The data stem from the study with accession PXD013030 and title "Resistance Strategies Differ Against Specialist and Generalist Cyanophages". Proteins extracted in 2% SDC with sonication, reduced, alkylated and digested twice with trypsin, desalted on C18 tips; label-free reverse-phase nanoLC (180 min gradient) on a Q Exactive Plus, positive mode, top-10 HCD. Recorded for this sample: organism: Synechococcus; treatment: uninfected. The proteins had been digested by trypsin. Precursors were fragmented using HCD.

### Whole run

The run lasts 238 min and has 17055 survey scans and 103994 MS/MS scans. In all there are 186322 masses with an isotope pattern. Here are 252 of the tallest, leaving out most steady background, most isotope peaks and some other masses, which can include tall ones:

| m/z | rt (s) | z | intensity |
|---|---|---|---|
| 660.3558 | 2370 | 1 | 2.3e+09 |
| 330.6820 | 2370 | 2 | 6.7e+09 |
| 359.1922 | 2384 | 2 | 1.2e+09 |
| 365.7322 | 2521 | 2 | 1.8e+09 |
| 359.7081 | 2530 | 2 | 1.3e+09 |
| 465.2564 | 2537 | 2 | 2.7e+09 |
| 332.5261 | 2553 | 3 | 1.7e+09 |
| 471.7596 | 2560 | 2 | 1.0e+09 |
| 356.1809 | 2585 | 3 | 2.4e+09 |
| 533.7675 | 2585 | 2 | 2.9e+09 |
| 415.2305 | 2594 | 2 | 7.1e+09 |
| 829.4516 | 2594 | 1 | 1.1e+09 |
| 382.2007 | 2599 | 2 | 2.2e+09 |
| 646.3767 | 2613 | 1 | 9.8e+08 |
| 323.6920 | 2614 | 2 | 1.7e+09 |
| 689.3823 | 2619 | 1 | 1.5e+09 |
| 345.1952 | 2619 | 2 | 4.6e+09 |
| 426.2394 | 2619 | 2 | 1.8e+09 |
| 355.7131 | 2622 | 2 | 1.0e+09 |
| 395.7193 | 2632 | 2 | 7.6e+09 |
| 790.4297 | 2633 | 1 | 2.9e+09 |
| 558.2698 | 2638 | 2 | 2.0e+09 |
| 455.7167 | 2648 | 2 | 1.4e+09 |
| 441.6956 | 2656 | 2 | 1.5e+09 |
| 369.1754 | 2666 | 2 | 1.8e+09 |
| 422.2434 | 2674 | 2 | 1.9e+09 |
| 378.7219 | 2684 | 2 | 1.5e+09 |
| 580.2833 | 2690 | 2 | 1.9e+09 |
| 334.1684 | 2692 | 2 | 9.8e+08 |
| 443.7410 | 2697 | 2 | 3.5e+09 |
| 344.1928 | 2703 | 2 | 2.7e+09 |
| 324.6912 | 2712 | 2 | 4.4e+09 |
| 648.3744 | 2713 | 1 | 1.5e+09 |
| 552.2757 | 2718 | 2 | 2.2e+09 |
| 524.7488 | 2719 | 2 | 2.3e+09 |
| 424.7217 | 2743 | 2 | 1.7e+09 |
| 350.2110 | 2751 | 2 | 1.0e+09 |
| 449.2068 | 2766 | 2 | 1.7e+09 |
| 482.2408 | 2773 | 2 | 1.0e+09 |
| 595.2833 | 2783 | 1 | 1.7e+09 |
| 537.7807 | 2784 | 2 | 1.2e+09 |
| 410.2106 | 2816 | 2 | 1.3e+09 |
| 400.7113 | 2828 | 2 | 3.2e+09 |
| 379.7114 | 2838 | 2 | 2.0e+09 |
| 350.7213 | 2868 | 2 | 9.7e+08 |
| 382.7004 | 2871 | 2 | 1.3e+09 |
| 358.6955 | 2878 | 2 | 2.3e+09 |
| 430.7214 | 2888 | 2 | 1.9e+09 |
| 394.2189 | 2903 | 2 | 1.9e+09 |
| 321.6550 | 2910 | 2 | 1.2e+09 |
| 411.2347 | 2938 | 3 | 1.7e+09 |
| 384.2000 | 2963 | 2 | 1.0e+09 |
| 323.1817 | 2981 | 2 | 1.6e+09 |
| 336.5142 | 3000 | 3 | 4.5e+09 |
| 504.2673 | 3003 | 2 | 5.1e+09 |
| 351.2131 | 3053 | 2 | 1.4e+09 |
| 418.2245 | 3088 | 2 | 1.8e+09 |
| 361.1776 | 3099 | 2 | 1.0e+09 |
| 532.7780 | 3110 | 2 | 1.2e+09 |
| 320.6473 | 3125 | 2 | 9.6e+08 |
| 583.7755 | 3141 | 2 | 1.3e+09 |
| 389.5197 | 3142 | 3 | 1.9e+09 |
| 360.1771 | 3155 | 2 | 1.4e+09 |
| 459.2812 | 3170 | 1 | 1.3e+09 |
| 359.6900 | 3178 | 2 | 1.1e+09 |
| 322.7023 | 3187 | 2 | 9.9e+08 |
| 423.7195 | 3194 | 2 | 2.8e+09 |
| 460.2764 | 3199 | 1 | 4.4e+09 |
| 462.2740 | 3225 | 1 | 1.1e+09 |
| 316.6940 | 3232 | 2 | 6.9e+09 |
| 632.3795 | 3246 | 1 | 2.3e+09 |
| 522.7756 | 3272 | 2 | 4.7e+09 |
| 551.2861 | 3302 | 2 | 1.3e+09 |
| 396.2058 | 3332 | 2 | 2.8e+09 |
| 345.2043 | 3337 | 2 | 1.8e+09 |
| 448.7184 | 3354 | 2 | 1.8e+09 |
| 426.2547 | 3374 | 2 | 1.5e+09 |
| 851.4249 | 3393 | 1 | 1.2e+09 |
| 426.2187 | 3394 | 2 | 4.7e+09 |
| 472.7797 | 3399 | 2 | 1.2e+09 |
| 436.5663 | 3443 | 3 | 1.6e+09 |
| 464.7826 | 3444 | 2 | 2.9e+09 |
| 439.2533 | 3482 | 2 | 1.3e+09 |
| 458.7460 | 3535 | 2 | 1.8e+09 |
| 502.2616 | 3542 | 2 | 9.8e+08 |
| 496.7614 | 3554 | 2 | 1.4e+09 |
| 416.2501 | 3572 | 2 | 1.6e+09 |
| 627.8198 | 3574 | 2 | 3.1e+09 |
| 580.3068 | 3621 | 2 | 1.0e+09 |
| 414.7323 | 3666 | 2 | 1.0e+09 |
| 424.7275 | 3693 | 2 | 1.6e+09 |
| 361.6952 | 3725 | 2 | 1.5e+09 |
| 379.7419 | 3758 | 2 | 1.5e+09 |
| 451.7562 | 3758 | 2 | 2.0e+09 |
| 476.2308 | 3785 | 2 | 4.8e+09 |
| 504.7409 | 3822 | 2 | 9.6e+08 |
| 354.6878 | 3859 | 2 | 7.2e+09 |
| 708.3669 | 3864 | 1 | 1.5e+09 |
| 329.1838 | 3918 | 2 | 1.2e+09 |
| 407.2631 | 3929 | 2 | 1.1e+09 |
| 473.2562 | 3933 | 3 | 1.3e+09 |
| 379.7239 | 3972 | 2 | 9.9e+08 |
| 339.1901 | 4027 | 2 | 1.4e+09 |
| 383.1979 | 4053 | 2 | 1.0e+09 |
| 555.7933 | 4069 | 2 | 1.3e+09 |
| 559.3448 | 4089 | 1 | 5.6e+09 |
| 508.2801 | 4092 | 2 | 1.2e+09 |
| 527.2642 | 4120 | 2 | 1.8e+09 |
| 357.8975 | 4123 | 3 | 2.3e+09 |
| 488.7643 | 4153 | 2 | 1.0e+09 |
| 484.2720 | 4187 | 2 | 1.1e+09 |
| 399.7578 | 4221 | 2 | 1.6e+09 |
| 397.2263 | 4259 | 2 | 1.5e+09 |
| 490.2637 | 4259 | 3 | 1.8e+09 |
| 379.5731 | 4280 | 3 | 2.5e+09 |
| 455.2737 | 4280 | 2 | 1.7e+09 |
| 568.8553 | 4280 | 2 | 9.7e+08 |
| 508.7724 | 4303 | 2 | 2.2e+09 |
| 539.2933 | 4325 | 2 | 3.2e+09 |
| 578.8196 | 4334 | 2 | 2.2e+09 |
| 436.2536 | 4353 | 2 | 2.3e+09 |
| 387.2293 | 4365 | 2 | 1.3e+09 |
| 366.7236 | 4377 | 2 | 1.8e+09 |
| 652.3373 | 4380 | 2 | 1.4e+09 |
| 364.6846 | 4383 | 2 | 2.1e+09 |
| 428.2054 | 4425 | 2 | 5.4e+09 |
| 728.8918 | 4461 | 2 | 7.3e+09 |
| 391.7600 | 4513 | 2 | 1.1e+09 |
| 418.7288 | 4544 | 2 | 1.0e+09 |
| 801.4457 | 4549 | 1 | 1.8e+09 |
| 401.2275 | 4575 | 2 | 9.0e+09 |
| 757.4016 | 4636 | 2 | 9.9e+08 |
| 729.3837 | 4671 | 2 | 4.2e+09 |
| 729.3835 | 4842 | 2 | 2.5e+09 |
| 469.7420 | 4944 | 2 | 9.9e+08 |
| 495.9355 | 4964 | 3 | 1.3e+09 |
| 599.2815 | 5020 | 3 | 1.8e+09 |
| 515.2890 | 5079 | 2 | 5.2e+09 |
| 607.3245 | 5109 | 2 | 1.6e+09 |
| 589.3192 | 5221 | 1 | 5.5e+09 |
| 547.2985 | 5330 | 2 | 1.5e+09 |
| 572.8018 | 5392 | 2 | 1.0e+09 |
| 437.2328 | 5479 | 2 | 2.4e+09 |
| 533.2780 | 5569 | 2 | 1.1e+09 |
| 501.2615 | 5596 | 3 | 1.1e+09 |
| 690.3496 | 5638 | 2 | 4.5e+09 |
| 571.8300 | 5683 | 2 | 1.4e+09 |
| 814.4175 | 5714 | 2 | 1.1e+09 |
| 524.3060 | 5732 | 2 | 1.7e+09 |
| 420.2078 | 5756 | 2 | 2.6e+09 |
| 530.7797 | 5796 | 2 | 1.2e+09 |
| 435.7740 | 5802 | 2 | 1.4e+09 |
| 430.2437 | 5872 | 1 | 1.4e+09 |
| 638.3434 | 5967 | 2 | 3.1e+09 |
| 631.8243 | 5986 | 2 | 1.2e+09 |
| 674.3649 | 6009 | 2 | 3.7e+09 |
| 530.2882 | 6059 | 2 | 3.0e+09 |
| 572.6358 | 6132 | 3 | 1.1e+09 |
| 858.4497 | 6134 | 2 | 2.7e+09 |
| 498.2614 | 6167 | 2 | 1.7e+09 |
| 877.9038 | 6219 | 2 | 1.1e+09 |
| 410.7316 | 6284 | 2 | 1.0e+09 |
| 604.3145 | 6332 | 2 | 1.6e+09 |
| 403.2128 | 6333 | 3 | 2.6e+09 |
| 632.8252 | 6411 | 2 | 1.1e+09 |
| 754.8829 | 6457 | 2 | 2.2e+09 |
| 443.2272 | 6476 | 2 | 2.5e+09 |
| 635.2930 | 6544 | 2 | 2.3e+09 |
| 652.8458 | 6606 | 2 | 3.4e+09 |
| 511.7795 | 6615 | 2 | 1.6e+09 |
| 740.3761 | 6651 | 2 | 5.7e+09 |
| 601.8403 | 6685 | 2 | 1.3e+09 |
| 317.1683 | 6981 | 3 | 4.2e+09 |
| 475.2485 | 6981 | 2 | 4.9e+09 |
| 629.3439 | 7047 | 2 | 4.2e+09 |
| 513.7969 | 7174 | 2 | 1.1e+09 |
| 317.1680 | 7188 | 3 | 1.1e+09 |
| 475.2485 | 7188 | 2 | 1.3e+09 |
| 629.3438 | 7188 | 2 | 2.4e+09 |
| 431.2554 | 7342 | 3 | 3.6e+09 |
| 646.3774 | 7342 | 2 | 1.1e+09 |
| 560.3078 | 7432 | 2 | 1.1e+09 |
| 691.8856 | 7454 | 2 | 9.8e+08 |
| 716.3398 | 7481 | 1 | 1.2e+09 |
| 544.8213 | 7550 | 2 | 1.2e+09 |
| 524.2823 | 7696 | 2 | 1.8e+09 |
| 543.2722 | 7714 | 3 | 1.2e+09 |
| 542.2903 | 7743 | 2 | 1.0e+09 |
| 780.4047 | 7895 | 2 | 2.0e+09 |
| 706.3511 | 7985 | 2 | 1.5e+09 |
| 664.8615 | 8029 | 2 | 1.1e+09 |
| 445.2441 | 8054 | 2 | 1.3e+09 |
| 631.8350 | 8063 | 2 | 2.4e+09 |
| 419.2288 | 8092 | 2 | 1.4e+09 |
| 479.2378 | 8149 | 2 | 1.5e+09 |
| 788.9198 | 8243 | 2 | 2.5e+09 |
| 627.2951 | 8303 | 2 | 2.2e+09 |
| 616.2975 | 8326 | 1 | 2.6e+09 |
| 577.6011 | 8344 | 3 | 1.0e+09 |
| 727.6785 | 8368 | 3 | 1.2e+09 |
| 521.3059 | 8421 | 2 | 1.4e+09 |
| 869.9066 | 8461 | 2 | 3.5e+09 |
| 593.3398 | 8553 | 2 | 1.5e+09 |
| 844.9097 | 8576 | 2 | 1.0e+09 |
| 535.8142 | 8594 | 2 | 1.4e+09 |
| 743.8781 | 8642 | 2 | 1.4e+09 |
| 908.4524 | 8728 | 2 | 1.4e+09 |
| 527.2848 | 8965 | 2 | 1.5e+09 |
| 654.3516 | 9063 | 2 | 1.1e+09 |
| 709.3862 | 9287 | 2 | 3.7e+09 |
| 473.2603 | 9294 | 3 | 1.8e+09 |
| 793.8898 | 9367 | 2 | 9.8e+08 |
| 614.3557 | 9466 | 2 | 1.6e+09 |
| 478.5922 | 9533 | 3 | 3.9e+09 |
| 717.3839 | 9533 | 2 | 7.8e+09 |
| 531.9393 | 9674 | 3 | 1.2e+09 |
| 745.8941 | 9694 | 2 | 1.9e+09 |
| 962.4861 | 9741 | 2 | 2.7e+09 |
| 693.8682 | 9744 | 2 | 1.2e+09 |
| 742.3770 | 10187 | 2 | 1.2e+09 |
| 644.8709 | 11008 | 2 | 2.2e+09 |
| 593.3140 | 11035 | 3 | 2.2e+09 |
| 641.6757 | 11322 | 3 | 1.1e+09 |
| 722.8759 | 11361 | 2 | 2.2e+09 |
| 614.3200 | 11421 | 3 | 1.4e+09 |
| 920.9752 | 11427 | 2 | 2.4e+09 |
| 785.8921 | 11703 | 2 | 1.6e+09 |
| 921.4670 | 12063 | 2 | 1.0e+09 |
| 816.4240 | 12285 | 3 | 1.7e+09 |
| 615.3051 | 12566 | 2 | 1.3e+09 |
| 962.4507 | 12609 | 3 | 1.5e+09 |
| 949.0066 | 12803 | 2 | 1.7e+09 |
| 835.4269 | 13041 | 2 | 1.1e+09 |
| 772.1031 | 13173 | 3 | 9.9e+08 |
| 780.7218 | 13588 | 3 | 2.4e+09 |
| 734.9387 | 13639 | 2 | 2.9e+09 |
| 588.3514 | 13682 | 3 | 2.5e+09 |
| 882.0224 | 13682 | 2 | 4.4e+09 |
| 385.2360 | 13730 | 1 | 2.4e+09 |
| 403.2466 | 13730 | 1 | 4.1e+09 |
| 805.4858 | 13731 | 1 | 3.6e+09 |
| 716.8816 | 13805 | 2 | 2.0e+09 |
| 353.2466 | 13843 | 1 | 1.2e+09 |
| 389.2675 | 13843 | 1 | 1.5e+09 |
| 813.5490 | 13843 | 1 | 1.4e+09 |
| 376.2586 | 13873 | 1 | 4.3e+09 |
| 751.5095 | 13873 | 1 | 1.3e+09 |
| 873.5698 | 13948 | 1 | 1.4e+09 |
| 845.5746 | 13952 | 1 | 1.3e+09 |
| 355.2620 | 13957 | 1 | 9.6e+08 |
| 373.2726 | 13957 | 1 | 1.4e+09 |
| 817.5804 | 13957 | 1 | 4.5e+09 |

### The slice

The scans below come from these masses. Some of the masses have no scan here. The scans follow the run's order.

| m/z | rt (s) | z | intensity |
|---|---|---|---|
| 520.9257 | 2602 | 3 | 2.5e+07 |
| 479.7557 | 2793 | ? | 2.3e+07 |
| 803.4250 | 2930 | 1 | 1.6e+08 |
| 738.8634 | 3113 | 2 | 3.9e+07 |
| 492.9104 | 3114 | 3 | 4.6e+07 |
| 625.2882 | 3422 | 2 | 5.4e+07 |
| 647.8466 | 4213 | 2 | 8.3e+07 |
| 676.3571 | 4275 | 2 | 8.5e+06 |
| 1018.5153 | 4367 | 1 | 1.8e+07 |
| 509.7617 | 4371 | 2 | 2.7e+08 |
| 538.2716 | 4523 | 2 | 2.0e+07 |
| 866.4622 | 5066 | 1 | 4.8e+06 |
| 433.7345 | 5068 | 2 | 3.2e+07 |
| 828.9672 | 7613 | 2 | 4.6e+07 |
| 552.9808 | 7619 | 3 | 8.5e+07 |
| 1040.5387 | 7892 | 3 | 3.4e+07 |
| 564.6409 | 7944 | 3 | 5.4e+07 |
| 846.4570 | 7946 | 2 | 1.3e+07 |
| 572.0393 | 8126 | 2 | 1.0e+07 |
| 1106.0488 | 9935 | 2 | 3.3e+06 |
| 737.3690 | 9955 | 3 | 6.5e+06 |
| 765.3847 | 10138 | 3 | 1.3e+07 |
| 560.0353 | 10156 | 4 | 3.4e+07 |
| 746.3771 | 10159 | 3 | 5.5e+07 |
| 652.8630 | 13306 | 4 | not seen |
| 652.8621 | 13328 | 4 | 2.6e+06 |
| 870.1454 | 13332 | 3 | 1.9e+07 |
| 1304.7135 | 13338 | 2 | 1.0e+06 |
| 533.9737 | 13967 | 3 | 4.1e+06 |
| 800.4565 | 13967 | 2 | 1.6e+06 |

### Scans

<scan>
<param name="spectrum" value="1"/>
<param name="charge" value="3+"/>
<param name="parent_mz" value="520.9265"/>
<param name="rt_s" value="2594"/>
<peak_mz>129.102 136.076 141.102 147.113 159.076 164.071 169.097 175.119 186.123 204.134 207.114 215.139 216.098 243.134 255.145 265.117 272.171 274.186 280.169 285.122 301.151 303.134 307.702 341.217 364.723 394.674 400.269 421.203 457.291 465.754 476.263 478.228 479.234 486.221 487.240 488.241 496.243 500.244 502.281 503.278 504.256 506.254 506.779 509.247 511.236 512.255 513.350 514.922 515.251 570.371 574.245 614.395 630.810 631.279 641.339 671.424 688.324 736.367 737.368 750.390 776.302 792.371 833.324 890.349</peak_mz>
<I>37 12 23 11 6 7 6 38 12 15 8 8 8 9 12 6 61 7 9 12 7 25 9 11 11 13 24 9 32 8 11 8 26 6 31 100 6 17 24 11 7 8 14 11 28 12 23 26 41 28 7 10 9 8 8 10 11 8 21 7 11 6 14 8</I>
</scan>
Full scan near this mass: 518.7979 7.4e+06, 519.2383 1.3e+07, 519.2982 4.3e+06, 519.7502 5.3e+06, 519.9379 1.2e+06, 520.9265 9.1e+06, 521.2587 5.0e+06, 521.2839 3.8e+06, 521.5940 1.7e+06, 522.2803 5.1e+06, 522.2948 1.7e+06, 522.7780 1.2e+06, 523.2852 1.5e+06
Fragment annotation: 175.119 = y1, 272.171 = y2, 400.269 = y3, 513.350 = y4, 614.395 = y5, 307.702 = y5^2+, 364.723 = y6^2+, 465.754 = y8^2+, 630.810 = y11^2+, 688.324 = y12^2+, 186.123 = b1, 301.151 = b2, 833.324 = b7, 255.145 = y2-NH3, 514.922 = parent-H2O^3+, 515.251 = parent-NH3^3+
Proposed peptide: (cam)-KDSQDSDNTIKPR [tentative] / K(cam)DSQDSDNTIKPR [tentative]
Localization is not certain.

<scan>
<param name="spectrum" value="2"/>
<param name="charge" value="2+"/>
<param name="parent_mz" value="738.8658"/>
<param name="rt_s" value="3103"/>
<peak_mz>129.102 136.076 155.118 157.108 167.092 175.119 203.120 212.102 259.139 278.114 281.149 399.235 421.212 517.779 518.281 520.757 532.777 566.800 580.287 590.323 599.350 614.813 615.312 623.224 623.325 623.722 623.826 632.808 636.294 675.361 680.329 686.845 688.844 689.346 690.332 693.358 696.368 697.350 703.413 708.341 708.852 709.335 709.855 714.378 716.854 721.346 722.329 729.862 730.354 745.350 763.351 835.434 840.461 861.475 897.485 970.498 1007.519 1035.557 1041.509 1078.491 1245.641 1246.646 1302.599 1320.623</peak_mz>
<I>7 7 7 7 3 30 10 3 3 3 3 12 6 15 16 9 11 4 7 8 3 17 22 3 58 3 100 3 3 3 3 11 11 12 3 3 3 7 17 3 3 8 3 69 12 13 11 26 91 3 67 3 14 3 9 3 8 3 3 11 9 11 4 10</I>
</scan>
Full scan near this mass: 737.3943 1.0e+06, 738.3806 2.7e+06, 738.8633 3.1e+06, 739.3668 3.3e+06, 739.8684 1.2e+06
Fragment annotation: 175.119 = y1, 763.351 = y6, 1078.491 = y9, 1320.623 = y11, 399.235 = b3, 599.350 = b5, 714.378 = b6, 970.498 = b8, 1302.599 = b11, 157.108 = y1-H2O, 259.139 = y2-NH3, 696.368 = b6-H2O, 697.350 = b6-NH3, 729.862 = parent-H2O^2+, 730.354 = parent-NH3^2+
Proposed peptide: RLETVDQQC(cam)ATR [confident]

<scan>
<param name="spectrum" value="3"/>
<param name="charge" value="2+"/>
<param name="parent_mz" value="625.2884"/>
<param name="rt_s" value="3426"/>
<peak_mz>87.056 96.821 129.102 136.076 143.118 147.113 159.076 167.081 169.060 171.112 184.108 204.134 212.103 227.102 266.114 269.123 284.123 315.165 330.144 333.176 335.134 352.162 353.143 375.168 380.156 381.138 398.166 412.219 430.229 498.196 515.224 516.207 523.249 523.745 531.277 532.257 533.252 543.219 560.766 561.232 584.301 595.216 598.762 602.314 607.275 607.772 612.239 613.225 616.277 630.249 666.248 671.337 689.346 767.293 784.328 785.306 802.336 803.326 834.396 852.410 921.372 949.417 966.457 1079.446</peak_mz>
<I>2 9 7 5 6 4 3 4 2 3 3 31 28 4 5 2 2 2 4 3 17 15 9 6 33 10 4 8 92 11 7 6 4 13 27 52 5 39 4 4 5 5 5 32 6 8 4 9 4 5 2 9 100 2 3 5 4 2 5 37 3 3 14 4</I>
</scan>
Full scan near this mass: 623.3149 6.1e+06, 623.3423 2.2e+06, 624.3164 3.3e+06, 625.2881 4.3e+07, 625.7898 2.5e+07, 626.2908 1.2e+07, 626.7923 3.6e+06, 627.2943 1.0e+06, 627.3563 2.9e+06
Fragment annotation: 147.113 = y1, 204.134 = y2, 333.176 = y3, 430.229 = y4, 531.277 = y5, 602.314 = y6, 689.346 = y7, 852.410 = y8, 966.457 = y9, 532.257 = y10^2+, 560.766 = y11^2+, 284.123 = b3, 398.166 = b4, 561.232 = b5, 129.102 = y1-H2O, 315.165 = y3-H2O, 412.219 = y4-H2O, 584.301 = y6-H2O, 671.337 = y7-H2O, 834.396 = y8-H2O, 949.417 = y9-NH3, 523.249 = y10-H2O^2+, 523.745 = y10-NH3^2+, 169.060 = b2-H2O, 266.114 = b3-H2O, 380.156 = b4-H2O, 381.138 = b4-NH3, 543.219 = b5-H2O, 630.249 = b6-H2O, 802.336 = b8-H2O, 803.326 = b8-NH3, 159.076 = a2, 616.277 = parent-H2O^2+, 184.108 = internal-PN-CO, 212.103 = internal-PN, 227.102 = internal-PE, 269.123 = internal-GPN, 375.168 = internal-PNY, 87.056 = imm(N), 136.076 = imm(Y)
Proposed peptide: EGPNYSATPEGK [confident]

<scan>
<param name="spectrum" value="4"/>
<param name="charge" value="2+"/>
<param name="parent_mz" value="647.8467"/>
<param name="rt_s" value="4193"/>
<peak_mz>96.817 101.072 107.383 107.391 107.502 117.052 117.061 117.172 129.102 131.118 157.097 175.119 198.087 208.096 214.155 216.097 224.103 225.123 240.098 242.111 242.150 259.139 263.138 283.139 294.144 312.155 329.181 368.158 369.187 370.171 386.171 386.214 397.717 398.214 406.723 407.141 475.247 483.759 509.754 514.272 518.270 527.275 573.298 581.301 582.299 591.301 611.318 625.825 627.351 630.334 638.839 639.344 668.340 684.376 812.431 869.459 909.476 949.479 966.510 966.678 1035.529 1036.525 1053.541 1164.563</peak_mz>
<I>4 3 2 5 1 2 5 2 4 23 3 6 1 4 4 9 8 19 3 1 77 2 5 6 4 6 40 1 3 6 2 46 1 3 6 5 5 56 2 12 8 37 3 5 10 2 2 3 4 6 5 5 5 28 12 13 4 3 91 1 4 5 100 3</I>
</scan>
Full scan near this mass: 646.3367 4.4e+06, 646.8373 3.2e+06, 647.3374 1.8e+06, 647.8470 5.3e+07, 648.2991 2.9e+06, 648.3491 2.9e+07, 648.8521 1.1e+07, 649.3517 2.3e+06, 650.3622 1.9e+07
Fragment annotation: 175.119 = y1, 386.214 = y3, 514.272 = y4, 627.351 = y5, 684.376 = y6, 812.431 = y7, 406.723 = y7^2+, 869.459 = y8, 966.510 = y9, 483.759 = y9^2+, 1053.541 = y10, 527.275 = y10^2+, 591.301 = y11^2+, 242.150 = b2, 329.181 = b3, 611.318 = b6, 668.340 = b7, 909.476 = b9, 369.187 = y3-NH3, 949.479 = y9-NH3, 475.247 = y9-NH3^2+, 1035.529 = y10-H2O, 1036.525 = y10-NH3, 518.270 = y10-H2O^2+, 1164.563 = y11-NH3, 582.299 = y11-H2O^2+, 225.123 = b2-NH3, 312.155 = b3-NH3, 214.155 = a2, 638.839 = parent-H2O^2+, 198.087 = internal-QS-H2O, 216.097 = internal-QS, 283.139 = internal-PGQ, 370.171 = internal-QSPG, 581.301 = internal-PGQGLQ, 101.072 = imm(Q), 639.344 = parent-H2O^2+ iso1
Proposed peptide: IQSPGQGLQPNR [confident]

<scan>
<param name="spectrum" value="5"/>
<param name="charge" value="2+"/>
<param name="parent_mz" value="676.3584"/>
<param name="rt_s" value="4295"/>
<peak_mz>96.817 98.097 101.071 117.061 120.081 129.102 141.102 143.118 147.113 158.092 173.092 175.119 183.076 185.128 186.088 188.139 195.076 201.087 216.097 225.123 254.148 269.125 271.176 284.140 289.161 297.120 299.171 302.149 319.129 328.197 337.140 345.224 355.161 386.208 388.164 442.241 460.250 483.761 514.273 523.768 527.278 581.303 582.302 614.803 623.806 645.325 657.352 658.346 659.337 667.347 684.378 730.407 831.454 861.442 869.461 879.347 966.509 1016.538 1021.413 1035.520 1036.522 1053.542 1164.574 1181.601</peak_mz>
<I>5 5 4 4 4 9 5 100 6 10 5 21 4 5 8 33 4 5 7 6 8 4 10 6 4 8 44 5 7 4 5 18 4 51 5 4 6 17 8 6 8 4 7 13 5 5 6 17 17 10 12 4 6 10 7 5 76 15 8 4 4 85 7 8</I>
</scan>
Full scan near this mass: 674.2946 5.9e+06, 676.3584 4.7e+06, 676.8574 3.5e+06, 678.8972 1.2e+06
Compared with scan 4, the neutral mass is about 57.02 Da heavier. Shared peaks include that scan's y1, y4, y6, y8, y9^2+, y10 and y10^2+. Shifted by that mass: scan 4's b2 to 299.171, b3 to 386.208, b9 to 966.509.
Fragment annotation: 175.119 = y1, 289.161 = y2, 514.273 = y4, 684.378 = y6, 869.461 = y8, 483.761 = y9^2+, 1053.542 = y10, 527.278 = y10^2+, 1181.601 = y11, 299.171 = b2, 386.208 = b3, 966.509 = b9, 158.092 = y1-NH3, 1036.522 = y10-NH3, 1164.574 = y11-NH3, 582.302 = y11-H2O^2+, 143.118 = a1, 271.176 = a2, 667.347 = parent-H2O^2+, 186.088 = internal-GQ, 216.097 = internal-QS, 581.303 = internal-PGQGLQ, 101.071 = imm(Q)
Proposed peptide: (cam)-IQSPGQGLQPNR [leaning]

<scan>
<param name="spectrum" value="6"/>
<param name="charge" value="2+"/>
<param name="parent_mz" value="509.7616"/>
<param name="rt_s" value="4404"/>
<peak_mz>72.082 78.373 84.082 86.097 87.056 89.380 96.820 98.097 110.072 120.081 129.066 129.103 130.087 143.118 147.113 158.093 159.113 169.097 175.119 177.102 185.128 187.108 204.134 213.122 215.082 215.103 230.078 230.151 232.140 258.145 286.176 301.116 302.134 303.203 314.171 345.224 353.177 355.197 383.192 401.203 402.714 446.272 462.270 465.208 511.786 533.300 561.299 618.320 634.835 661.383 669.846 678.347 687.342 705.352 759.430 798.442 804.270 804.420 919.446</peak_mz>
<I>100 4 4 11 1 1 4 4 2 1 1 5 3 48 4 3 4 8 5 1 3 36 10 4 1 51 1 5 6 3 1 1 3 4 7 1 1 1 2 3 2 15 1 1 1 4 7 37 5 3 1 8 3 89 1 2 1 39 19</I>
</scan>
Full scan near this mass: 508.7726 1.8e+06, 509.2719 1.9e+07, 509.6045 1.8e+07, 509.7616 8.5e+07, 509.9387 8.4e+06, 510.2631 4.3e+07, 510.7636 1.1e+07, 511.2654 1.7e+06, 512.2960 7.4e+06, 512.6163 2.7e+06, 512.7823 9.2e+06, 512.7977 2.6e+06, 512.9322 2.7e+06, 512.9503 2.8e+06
Fragment annotation: 175.119 = y1, 232.140 = y2, 345.224 = y3, 446.272 = y4, 561.299 = y5, 618.320 = y6, 705.352 = y7, 353.177 = y7^2+, 804.420 = y8, 402.714 = y8^2+, 919.446 = y9, 215.103 = b2, 314.171 = b3, 401.203 = b4, 158.093 = y1-NH3, 687.342 = y7-H2O, 383.192 = b4-H2O, 187.108 = a2, 286.176 = a3, 302.134 = internal-DVS, 72.082 = imm(V), 86.097 = imm(L/I)
Proposed peptide: VDVSGDTIGR [confident]

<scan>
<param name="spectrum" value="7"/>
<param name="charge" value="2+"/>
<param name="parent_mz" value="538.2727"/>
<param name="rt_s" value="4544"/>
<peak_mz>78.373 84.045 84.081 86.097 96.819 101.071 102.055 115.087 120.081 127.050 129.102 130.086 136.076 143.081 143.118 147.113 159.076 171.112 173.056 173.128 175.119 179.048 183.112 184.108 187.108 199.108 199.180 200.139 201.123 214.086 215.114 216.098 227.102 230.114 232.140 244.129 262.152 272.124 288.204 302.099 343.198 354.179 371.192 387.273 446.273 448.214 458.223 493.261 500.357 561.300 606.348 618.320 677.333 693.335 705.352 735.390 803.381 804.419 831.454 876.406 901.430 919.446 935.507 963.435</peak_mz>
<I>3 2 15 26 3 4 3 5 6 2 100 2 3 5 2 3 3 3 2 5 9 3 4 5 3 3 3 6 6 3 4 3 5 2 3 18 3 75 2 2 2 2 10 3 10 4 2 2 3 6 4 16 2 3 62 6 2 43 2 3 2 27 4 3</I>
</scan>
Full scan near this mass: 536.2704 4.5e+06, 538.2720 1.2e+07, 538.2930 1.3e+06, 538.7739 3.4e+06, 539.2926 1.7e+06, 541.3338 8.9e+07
Against scan 6, the neutral mass is about 57.02 Da heavier. The peaks in common include scan 6's y1, y2, y4, y5, y6, y7, y8 and y9. Moved by the same mass: that scan's b2 to 272.124, b3 to 371.192, b4 to 458.223.
Fragment annotation: 175.119 = y1, 232.140 = y2, 446.273 = y4, 561.300 = y5, 618.320 = y6, 705.352 = y7, 804.419 = y8, 919.446 = y9, 272.124 = b2, 371.192 = b3, 458.223 = b4, 901.430 = b9, 215.114 = y2-NH3, 129.102 = a1, 244.129 = a2, 343.198 = a3, 143.118 = internal-IG-CO, 171.112 = internal-IG, 173.056 = internal-GD, 187.108 = internal-VS, 86.097 = imm(L/I)
Proposed peptide: (cam)-VDVSGDTIGR [fairly confident]

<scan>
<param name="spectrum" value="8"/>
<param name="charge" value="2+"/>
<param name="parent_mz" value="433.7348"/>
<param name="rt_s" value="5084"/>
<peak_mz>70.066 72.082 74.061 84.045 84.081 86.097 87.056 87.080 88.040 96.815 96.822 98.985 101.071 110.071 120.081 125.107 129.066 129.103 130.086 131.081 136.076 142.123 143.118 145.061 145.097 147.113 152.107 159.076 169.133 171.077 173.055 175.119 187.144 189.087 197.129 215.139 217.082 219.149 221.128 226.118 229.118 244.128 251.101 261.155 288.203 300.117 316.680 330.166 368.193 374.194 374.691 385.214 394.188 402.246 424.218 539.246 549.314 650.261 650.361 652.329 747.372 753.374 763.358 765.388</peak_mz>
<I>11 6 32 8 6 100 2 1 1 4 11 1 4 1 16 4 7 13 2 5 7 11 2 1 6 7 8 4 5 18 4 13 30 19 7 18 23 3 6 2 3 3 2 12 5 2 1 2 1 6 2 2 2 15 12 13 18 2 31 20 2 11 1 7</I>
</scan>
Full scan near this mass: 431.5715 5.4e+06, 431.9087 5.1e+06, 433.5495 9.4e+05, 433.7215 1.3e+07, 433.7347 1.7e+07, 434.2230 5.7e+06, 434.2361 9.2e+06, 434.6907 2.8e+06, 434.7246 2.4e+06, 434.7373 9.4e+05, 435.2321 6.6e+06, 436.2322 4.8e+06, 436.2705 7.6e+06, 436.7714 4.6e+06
Fragment annotation: 147.113 = y1, 261.155 = y2, 424.218 = y3, 539.246 = y4, 652.329 = y5, 753.374 = y6, 215.139 = b2, 129.103 = y1-H2O, 130.086 = y1-NH3, 244.128 = y2-NH3, 197.129 = b2-H2O, 187.144 = a2, 229.118 = internal-LD, 330.166 = internal-TLD, 74.061 = imm(T), 84.081 = imm(K-NH3), 86.097 = imm(L/I), 87.056 = imm(N), 88.040 = imm(D), 136.076 = imm(Y)
Proposed peptide: LTLDYNK [confident]

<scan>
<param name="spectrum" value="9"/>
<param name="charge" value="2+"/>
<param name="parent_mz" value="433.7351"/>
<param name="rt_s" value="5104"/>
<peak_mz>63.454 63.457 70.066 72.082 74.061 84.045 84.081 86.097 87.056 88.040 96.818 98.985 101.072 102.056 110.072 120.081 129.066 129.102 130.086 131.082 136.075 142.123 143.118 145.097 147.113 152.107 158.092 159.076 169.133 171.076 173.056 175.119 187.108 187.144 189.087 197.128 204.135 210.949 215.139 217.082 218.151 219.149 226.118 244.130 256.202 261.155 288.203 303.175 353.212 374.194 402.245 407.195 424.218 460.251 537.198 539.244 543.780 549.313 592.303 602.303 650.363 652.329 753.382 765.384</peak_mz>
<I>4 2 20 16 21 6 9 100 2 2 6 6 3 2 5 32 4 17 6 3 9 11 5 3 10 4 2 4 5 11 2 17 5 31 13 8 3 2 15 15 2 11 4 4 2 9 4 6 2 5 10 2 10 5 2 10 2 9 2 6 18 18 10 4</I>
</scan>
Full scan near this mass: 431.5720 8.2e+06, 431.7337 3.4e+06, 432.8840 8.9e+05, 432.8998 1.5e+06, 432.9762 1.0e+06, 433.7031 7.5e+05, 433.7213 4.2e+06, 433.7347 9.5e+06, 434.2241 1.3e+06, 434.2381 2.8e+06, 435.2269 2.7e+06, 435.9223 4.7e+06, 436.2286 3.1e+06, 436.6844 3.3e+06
Same precursor as scan 8 and at about the same time. Recurring here: that scan's b2, y1, y2, y3, y4, y5 and y6.
Fragment annotation: 147.113 = y1, 261.155 = y2, 424.218 = y3, 539.244 = y4, 652.329 = y5, 753.382 = y6, 215.139 = b2, 129.102 = y1-H2O, 130.086 = y1-NH3, 244.130 = y2-NH3, 407.195 = y3-NH3, 197.128 = b2-H2O, 187.144 = a2, 74.061 = imm(T), 84.081 = imm(K-NH3), 86.097 = imm(L/I), 87.056 = imm(N), 88.040 = imm(D), 136.075 = imm(Y)
Proposed peptide: LTLDYNK [confident]

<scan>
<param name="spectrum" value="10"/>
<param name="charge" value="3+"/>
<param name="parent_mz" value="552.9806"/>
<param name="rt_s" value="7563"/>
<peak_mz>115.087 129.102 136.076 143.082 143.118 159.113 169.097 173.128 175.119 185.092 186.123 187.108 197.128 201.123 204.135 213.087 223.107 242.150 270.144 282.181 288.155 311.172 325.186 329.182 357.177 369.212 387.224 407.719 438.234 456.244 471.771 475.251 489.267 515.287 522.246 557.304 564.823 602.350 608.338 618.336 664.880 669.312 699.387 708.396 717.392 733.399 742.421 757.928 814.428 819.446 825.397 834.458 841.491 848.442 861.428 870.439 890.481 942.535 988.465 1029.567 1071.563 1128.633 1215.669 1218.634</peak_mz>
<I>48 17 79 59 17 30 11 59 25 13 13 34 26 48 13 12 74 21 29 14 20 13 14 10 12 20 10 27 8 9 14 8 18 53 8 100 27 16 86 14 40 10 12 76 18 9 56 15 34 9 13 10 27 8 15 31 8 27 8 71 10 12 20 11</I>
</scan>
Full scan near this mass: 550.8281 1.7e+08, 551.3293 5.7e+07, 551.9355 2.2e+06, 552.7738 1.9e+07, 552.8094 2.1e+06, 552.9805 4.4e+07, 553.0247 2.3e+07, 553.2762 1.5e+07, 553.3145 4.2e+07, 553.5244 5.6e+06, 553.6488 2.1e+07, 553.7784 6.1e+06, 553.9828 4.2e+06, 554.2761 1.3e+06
Fragment annotation: 175.119 = y1, 557.304 = y5, 742.421 = y6, 841.491 = y7, 942.535 = y8, 471.771 = y8^2+, 1029.567 = y9, 515.287 = y9^2+, 1128.633 = y10, 564.823 = y10^2+, 1215.669 = y11, 608.338 = y11^2+, 664.880 = y12^2+, 708.396 = y13^2+, 757.928 = y14^2+, 143.082 = b2, 242.150 = b3, 329.182 = b4, 699.387 = y13-H2O^2+, 311.172 = b4-H2O, 733.399 = b15-NH3^2+, 115.087 = a2, 159.113 = internal-VS-CO, 169.097 = internal-VS-H2O, 173.128 = internal-SL-CO, 187.108 = internal-VS, 201.123 = internal-SL, 270.144 = internal-SLS-H2O, 288.155 = internal-SLS, 387.224 = internal-VSLS
Proposed peptide: AAVSLSVSTVK(cam)PLGDR [fairly confident]

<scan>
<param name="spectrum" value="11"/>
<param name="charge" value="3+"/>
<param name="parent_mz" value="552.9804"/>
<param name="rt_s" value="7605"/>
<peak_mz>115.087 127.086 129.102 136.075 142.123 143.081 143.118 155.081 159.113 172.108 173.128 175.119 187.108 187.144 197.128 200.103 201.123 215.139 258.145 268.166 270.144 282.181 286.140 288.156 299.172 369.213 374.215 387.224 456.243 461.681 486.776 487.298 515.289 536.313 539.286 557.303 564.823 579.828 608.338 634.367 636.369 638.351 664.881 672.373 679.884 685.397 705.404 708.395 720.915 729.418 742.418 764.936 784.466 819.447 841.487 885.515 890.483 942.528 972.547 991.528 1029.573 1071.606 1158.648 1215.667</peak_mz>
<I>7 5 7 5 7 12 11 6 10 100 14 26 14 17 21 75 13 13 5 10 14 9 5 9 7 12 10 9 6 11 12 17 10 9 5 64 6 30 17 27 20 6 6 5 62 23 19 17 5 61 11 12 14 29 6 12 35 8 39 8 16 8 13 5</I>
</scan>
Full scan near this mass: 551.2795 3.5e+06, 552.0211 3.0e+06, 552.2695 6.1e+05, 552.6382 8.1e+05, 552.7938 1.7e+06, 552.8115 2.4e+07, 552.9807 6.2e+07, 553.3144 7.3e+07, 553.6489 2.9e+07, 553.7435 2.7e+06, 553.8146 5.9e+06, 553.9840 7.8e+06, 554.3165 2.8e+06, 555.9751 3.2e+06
Fragment annotation: 175.119 = y1, 557.303 = y5, 784.466 = y7, 885.515 = y8, 486.776 = y9^2+, 1071.606 = y10, 536.313 = y10^2+, 1158.648 = y11, 579.828 = y11^2+, 636.369 = y12^2+, 679.884 = y13^2+, 729.418 = y14^2+, 764.936 = y15^2+, 200.103 = b2, 299.172 = b3, 172.108 = a2, 159.113 = internal-VS-CO, 173.128 = internal-SL-CO, 187.108 = internal-VS, 201.123 = internal-SL, 258.145 = internal-AVS, 268.166 = internal-PLG, 270.144 = internal-SLS-H2O, 286.140 = internal-LGD, 288.156 = internal-SLS, 387.224 = internal-VSLS
Proposed peptide: (cam)-AAVSLSVSTVKPLGDR [leaning]

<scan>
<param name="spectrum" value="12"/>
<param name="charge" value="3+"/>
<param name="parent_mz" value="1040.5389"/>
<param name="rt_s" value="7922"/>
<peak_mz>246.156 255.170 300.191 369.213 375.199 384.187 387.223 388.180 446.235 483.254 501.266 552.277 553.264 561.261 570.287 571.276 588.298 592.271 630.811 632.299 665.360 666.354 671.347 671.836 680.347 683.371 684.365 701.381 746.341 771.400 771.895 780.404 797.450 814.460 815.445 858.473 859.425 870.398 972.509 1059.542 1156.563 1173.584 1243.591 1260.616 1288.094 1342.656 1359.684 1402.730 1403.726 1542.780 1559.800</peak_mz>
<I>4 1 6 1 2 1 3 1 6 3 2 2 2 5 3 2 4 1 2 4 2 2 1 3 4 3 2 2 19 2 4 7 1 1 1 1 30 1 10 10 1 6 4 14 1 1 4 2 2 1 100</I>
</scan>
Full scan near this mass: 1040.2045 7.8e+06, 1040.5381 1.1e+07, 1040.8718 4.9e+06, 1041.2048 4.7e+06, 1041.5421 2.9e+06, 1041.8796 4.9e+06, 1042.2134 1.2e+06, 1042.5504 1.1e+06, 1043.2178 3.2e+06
Fragment annotation: no ion series assigned
Proposed peptide: no peptide assigned

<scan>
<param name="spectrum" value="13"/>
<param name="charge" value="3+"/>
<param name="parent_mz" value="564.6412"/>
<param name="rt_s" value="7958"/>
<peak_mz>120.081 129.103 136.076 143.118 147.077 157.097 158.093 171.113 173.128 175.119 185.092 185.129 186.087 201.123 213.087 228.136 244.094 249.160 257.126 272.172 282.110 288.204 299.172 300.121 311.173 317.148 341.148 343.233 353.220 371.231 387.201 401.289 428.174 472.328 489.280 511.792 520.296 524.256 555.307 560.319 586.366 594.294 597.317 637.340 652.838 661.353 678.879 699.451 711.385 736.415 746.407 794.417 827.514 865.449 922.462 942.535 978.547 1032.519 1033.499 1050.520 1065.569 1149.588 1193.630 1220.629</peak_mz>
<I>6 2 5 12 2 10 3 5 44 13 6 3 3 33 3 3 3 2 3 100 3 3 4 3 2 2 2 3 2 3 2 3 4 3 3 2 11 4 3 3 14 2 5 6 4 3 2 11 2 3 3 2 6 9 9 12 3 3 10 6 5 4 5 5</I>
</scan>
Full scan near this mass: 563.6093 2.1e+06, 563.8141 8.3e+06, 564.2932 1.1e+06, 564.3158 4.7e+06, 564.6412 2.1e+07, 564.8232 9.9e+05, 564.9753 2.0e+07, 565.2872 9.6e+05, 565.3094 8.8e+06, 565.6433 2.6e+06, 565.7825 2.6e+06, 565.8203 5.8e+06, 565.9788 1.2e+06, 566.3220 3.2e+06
Fragment annotation: 175.119 = y1, 272.172 = y2, 387.201 = y3, 524.256 = y4, 637.340 = y5, 736.415 = y6, 865.449 = y7, 978.547 = y8, 1065.569 = y9, 1193.630 = y11, 597.317 = y11^2+, 661.353 = y12^2+, 746.407 = y14^2+, 201.123 = b2, 371.231 = b4, 158.093 = y1-NH3, 652.838 = y12-NH3^2+, 794.417 = y15-NH3^2+, 353.220 = b4-H2O, 173.128 = a2, 343.233 = a4, 143.118 = internal-AV-CO, 171.113 = internal-AV, 185.092 = internal-DP-CO, 185.129 = internal-LA, 186.087 = internal-QG, 213.087 = internal-DP, 228.136 = internal-VQ, 257.126 = internal-QGA, 299.172 = internal-AVQ
Proposed peptide: SLAVQGASIEVIHDPR [confident]

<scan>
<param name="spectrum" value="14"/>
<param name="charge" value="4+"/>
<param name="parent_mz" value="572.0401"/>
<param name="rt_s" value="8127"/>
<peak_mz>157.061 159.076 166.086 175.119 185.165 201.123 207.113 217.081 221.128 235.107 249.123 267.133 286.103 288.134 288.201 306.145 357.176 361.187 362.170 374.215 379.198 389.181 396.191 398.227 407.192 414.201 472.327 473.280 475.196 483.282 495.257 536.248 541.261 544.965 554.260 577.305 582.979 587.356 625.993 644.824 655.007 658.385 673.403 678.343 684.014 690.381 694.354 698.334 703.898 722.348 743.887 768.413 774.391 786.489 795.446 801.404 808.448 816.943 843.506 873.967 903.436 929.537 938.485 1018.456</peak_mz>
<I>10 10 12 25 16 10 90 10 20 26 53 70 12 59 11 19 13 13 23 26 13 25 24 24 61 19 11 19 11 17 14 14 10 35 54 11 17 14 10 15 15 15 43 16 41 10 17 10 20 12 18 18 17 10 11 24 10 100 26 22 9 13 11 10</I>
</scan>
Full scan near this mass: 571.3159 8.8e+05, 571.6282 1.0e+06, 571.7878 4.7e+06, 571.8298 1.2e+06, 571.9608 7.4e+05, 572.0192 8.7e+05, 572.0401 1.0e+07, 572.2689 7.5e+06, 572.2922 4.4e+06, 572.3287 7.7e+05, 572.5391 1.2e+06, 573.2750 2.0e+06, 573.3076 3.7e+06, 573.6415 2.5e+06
Fragment annotation: 175.119 = y1, 288.201 = y2, 472.327 = y4, 587.356 = y5, 658.385 = y6, 795.446 = y7, 398.227 = y7^2+, 483.282 = y9^2+, 703.898 = y13^2+, 768.413 = y14^2+, 816.943 = y15^2+, 544.965 = y15^3+, 873.967 = y16^2+, 582.979 = y16^3+, 938.485 = y17^2+, 625.993 = y17^3+, 655.007 = y18^3+, 684.014 = y19^3+, 235.107 = b2, 207.113 = a2
Proposed peptide: AYSSENPEAVRDGIHADALLR isolated at M+1 [confident]

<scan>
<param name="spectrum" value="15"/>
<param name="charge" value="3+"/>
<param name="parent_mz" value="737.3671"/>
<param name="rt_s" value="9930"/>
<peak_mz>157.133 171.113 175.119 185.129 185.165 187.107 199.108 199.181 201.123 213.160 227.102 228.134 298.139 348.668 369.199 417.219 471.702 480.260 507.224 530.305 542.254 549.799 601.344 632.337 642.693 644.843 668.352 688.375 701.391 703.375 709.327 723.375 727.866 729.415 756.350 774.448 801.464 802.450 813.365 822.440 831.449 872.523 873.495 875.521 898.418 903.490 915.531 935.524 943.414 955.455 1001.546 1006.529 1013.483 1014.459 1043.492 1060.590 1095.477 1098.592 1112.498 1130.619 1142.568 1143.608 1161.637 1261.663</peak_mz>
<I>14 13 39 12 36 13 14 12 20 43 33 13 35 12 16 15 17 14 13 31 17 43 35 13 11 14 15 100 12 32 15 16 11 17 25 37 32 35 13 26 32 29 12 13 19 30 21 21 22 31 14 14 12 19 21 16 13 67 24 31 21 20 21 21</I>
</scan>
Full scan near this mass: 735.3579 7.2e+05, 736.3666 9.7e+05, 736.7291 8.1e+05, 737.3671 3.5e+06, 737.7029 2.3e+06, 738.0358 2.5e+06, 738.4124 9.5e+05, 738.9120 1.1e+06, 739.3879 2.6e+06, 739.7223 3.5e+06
Fragment annotation: 175.119 = y1, 417.219 = y3, 530.305 = y4, 601.344 = y5, 688.375 = y6, 801.464 = y7, 1001.546 = y9, 1098.592 = y10, 549.799 = y10^2+, 727.866 = y14^2+, 756.350 = b8, 813.365 = b9, 1112.498 = b12, 1095.477 = b12-NH3, 187.107 = a2, 298.139 = internal-APE, 542.254 = internal-PSSGNV
Proposed peptide: VDPSSGNVGPMAPEAISALQNR [fairly confident]

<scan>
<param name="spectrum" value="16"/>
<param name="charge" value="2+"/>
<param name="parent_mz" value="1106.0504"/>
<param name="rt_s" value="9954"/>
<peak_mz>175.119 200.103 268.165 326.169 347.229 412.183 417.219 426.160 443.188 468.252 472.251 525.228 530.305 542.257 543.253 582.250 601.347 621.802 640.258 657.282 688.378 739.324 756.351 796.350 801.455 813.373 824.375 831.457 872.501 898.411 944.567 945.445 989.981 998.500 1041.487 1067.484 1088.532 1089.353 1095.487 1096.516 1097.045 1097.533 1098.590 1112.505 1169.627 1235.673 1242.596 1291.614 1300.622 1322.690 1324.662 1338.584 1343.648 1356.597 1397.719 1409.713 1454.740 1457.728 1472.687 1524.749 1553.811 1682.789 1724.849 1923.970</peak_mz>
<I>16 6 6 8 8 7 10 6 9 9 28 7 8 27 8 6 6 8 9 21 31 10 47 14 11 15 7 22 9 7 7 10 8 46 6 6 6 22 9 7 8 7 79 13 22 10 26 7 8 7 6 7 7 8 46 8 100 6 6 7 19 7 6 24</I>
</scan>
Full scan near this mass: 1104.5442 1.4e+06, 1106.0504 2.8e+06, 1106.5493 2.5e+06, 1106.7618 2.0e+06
Fragment annotation: 175.119 = y1, 417.219 = y3, 530.305 = y4, 601.347 = y5, 688.378 = y6, 801.455 = y7, 872.501 = y8, 1098.590 = y10, 1169.627 = y11, 1397.719 = y13, 1454.740 = y14, 1553.811 = y15, 998.500 = y20^2+, 657.282 = b7, 756.351 = b8, 813.373 = b9, 1112.505 = b12, 989.981 = y20-NH3^2+, 525.228 = b6-H2O, 640.258 = b7-NH3, 739.324 = b8-NH3, 796.350 = b9-NH3, 1095.487 = b12-NH3, 443.188 = internal-PSSGN, 542.257 = internal-PSSGNV
Proposed peptide: VDPSSGNVGPMAPEAISALQNR isolated at M+1 [confident]

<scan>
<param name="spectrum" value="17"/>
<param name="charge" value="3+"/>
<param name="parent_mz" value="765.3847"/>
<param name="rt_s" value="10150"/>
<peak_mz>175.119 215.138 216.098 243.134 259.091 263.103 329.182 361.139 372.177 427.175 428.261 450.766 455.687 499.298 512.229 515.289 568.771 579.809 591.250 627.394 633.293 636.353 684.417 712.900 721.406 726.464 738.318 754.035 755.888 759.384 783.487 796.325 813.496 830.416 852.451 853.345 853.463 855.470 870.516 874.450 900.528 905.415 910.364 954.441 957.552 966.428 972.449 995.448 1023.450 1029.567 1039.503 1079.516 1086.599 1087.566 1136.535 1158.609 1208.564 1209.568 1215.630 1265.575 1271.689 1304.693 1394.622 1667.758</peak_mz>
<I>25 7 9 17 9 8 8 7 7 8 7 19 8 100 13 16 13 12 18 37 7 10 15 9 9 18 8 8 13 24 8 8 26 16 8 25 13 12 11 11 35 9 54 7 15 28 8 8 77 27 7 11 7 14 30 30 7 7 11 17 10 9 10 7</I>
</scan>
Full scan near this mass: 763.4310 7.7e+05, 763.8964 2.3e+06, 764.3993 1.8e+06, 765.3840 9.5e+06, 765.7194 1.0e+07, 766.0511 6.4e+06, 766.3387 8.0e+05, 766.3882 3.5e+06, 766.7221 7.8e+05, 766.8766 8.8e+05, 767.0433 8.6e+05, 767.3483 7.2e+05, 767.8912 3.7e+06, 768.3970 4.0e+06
Fragment annotation: 175.119 = y1, 499.298 = y4, 627.394 = y5, 726.464 = y6, 813.496 = y7, 900.528 = y8, 450.766 = y8^2+, 1029.567 = y9, 515.289 = y9^2+, 1158.609 = y10, 579.809 = y10^2+, 1271.689 = y11, 636.353 = y11^2+, 721.406 = y13^2+, 852.451 = y15^2+, 591.250 = b4, 738.318 = b5, 853.345 = b6, 427.175 = b6^2+, 910.364 = b7, 455.687 = b7^2+, 1023.450 = b8, 512.229 = b8^2+, 1136.535 = b9, 568.771 = b9^2+, 1265.575 = b10, 633.293 = b10^2+, 1394.622 = b11, 1667.758 = b14, 759.384 = parent-H2O^3+, 215.138 = internal-LE-CO, 243.134 = internal-LE, 259.091 = internal-EE, 263.103 = internal-FD, 372.177 = internal-LEE
Proposed peptide: RFDD(cam)FDGLLEESSVKPVQR [doubtful] / RFD(cam)DFDGLLEESSVKPVQR [doubtful] / (cam)-RFDDFDGLLEESSVKPVQR [doubtful]
Localization is not certain.

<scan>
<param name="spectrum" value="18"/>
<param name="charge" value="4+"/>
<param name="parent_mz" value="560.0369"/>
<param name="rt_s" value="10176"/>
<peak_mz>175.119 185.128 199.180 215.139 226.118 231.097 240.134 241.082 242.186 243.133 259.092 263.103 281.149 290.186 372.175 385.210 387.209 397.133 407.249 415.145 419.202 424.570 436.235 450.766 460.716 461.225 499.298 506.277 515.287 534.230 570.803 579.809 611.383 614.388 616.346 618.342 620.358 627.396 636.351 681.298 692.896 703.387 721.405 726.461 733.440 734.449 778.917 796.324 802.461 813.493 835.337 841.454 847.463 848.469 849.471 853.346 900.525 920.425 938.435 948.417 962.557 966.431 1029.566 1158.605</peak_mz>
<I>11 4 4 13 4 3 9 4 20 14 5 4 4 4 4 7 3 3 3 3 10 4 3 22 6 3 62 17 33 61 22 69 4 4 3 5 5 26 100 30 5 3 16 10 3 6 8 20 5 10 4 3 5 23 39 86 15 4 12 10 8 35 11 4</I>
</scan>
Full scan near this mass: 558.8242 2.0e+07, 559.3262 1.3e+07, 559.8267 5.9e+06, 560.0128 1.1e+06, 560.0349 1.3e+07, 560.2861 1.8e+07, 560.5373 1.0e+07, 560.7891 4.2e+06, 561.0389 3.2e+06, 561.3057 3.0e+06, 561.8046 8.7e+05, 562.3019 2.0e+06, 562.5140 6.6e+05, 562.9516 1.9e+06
Fragment annotation: 175.119 = y1, 499.298 = y4, 627.396 = y5, 726.461 = y6, 813.493 = y7, 407.249 = y7^2+, 900.525 = y8, 450.766 = y8^2+, 1029.566 = y9, 515.287 = y9^2+, 1158.605 = y10, 579.809 = y10^2+, 636.351 = y11^2+, 424.570 = y11^3+, 692.896 = y12^2+, 721.405 = y13^2+, 778.917 = y14^2+, 419.202 = b3, 534.230 = b4, 681.298 = b5, 796.324 = b6, 853.346 = b7, 966.431 = b8, 506.277 = y9-H2O^2+, 570.803 = y10-H2O^2+, 835.337 = b7-H2O, 948.417 = b8-H2O, 938.435 = a8, 215.139 = internal-LE-CO, 231.097 = internal-EE-CO, 241.082 = internal-EE-H2O, 243.133 = internal-LE, 259.092 = internal-EE, 263.103 = internal-FD, 372.175 = internal-LEE
Proposed peptide: RFDDFDGLLEESSVKPVQR [confident]

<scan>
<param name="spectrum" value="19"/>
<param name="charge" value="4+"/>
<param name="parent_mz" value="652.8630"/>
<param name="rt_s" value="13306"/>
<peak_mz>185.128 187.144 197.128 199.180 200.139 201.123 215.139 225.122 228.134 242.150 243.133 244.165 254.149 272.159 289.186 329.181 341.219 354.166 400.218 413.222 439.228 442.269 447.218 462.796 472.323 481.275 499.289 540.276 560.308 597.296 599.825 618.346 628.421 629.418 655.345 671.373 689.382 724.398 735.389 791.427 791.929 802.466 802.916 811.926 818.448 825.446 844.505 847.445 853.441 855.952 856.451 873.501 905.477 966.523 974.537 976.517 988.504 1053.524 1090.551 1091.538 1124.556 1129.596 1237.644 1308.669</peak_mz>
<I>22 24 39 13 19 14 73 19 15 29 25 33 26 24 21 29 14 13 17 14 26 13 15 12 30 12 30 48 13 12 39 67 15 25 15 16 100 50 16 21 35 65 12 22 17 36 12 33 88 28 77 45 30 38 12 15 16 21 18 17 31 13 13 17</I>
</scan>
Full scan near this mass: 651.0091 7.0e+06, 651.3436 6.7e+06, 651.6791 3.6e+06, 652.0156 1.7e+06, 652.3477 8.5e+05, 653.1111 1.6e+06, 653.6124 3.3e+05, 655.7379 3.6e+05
Fragment annotation: 289.186 = y3, 618.346 = y6, 689.382 = y7, 802.466 = y8, 873.501 = y9, 272.159 = b3, 400.218 = b4, 499.289 = b5, 655.345 = b13^2+, 811.926 = b16^2+, 200.139 = y2-H2O, 201.123 = y2-NH3, 671.373 = y7-H2O, 254.149 = b3-H2O, 481.275 = b5-H2O, 802.916 = b16-H2O^2+, 244.165 = a3, 341.219 = internal-IQV
Proposed peptide: GTIQVPAAADKEQLEALALASEIAAK [fairly confident]

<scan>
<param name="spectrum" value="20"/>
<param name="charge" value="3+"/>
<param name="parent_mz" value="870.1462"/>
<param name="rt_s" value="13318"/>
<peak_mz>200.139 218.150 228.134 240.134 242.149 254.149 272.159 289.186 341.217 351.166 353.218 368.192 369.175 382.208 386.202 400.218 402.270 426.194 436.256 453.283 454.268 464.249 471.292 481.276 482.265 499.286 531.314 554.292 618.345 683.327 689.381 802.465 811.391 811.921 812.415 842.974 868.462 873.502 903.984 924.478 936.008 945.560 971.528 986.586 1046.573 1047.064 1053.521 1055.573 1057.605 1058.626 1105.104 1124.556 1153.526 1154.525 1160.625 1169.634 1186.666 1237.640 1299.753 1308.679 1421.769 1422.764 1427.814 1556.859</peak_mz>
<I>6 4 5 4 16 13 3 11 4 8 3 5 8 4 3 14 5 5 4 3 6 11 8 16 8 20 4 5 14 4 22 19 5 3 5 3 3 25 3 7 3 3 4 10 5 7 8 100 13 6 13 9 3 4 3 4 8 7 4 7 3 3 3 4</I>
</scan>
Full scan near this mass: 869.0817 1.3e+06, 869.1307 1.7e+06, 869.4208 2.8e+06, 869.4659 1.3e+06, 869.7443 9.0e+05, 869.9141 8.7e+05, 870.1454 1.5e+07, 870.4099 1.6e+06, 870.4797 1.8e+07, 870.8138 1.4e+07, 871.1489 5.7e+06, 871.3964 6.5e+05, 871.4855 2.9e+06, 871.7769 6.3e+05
Same neutral mass as scan 19, in a different charge state and at about the same time. Shared peaks include scan 19's b4, b5, b16^2+, y3, y6, y7, y8 and y9.
Fragment annotation: 218.150 = y2, 289.186 = y3, 402.270 = y4, 531.314 = y5, 618.345 = y6, 689.381 = y7, 802.465 = y8, 873.502 = y9, 986.586 = y10, 1186.666 = y12, 1299.753 = y13, 1427.814 = y14, 1556.859 = y15, 842.974 = y16^2+, 936.008 = y18^2+, 971.528 = y19^2+, 1055.573 = y21^2+, 1105.104 = y22^2+, 272.159 = b3, 400.218 = b4, 499.286 = b5, 924.478 = b10, 1422.764 = b14, 811.921 = b16^2+, 868.462 = b17^2+, 903.984 = b18^2+, 1160.625 = b23^2+, 200.139 = y2-H2O, 1169.634 = y12-NH3, 1046.573 = y21-H2O^2+, 1047.064 = y21-NH3^2+, 254.149 = b3-H2O, 382.208 = b4-H2O, 481.276 = b5-H2O, 482.265 = b5-NH3, 471.292 = a5, 228.134 = internal-QV, 240.134 = internal-PAA, 242.149 = internal-IQ, 341.217 = internal-IQV, 368.192 = internal-KEQ-H2O, 386.202 = internal-KEQ, 426.194 = internal-PAAAD, 554.292 = internal-PAAADK
Proposed peptide: GTIQVPAAADKEQLEALALASEIAAK [confident]

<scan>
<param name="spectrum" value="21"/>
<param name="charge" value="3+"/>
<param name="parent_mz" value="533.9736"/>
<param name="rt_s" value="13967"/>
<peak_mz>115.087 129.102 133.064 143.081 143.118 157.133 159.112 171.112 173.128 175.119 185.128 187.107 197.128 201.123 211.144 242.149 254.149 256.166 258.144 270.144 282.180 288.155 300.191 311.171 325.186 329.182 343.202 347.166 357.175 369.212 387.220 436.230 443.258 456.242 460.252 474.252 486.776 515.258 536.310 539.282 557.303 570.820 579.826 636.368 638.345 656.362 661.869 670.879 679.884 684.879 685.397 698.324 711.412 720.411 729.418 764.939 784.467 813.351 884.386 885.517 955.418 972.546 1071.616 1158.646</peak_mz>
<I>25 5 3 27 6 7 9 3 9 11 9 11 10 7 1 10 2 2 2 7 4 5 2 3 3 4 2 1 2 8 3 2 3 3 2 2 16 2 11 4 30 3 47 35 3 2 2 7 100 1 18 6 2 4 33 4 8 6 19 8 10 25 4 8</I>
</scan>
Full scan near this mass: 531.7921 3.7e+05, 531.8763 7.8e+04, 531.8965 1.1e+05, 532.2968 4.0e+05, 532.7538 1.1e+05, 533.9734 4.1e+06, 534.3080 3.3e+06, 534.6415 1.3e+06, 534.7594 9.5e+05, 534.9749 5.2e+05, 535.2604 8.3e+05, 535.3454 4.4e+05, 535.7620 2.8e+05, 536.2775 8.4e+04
Against scan 10, this peptide measures about 57.02 Da lighter. Recurring here: that scan's b2, b3, b4, y1 and y5. Shifted by that mass, divided by the ion's charge: scan 10's y6 to 685.397, y7 to 784.467, y8 to 885.517, y8^2+ to 443.258, y9 to 972.546.
Fragment annotation: 175.119 = y1, 347.166 = y3, 460.252 = y4, 557.303 = y5, 685.397 = y6, 343.202 = y6^2+, 784.467 = y7, 885.517 = y8, 443.258 = y8^2+, 972.546 = y9, 486.776 = y9^2+, 1071.616 = y10, 536.310 = y10^2+, 1158.646 = y11, 579.826 = y11^2+, 636.368 = y12^2+, 679.884 = y13^2+, 729.418 = y14^2+, 764.939 = y15^2+, 143.081 = b2, 242.149 = b3, 329.182 = b4, 570.820 = y11-H2O^2+, 670.879 = y13-H2O^2+, 720.411 = y14-H2O^2+, 311.171 = b4-H2O, 115.087 = a2, 143.118 = internal-AV-CO, 159.112 = internal-VS-CO, 171.112 = internal-AV, 173.128 = internal-SL-CO, 187.107 = internal-VS, 201.123 = internal-SL, 211.144 = internal-PL, 258.144 = internal-AVS, 270.144 = internal-SLS-H2O, 282.180 = internal-VSL-H2O, 288.155 = internal-SLS, 300.191 = internal-VSL, 387.220 = internal-VSLS
Proposed peptide: AAVSLSVSTVKPLGDR [confident]

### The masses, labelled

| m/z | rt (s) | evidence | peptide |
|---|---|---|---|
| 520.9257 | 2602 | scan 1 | (cam)-KDSQDSDNTIKPR (site uncertain) |
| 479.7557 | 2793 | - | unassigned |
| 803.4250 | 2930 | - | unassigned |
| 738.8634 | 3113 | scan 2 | RLETVDQQC(cam)ATR |
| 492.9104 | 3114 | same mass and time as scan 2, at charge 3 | RLETVDQQC(cam)ATR |
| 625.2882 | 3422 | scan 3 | EGPNYSATPEGK |
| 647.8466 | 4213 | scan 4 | IQSPGQGLQPNR |
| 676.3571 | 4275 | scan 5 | (cam)-IQSPGQGLQPNR (uncertain) |
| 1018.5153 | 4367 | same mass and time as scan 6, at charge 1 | VDVSGDTIGR |
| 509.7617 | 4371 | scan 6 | VDVSGDTIGR |
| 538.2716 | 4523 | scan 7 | (cam)-VDVSGDTIGR |
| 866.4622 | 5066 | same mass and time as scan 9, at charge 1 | LTLDYNK |
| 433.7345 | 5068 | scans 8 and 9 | LTLDYNK |
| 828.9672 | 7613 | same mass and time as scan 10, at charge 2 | AAVSLSVSTVK(cam)PLGDR |
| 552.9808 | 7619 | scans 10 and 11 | AAVSLSVSTVK(cam)PLGDR |
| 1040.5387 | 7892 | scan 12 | unassigned |
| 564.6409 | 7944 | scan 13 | SLAVQGASIEVIHDPR |
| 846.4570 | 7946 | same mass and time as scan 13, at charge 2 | SLAVQGASIEVIHDPR |
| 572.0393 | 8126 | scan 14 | AYSSENPEAVRDGIHADALLR isolated at M+1 |
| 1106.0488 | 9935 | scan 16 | VDPSSGNVGPMAPEAISALQNR isolated at M+1 |
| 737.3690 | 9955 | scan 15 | VDPSSGNVGPMAPEAISALQNR |
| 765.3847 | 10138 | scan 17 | RFDD(cam)FDGLLEESSVKPVQR (only a guess) |
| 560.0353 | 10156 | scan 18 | RFDDFDGLLEESSVKPVQR |
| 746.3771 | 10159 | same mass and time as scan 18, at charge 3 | RFDDFDGLLEESSVKPVQR |
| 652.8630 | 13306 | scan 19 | GTIQVPAAADKEQLEALALASEIAAK |
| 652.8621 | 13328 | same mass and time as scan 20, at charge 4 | GTIQVPAAADKEQLEALALASEIAAK |
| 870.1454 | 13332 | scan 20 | GTIQVPAAADKEQLEALALASEIAAK |
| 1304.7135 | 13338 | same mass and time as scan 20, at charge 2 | GTIQVPAAADKEQLEALALASEIAAK |
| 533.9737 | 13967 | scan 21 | AAVSLSVSTVKPLGDR |
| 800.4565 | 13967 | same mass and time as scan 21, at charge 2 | AAVSLSVSTVKPLGDR |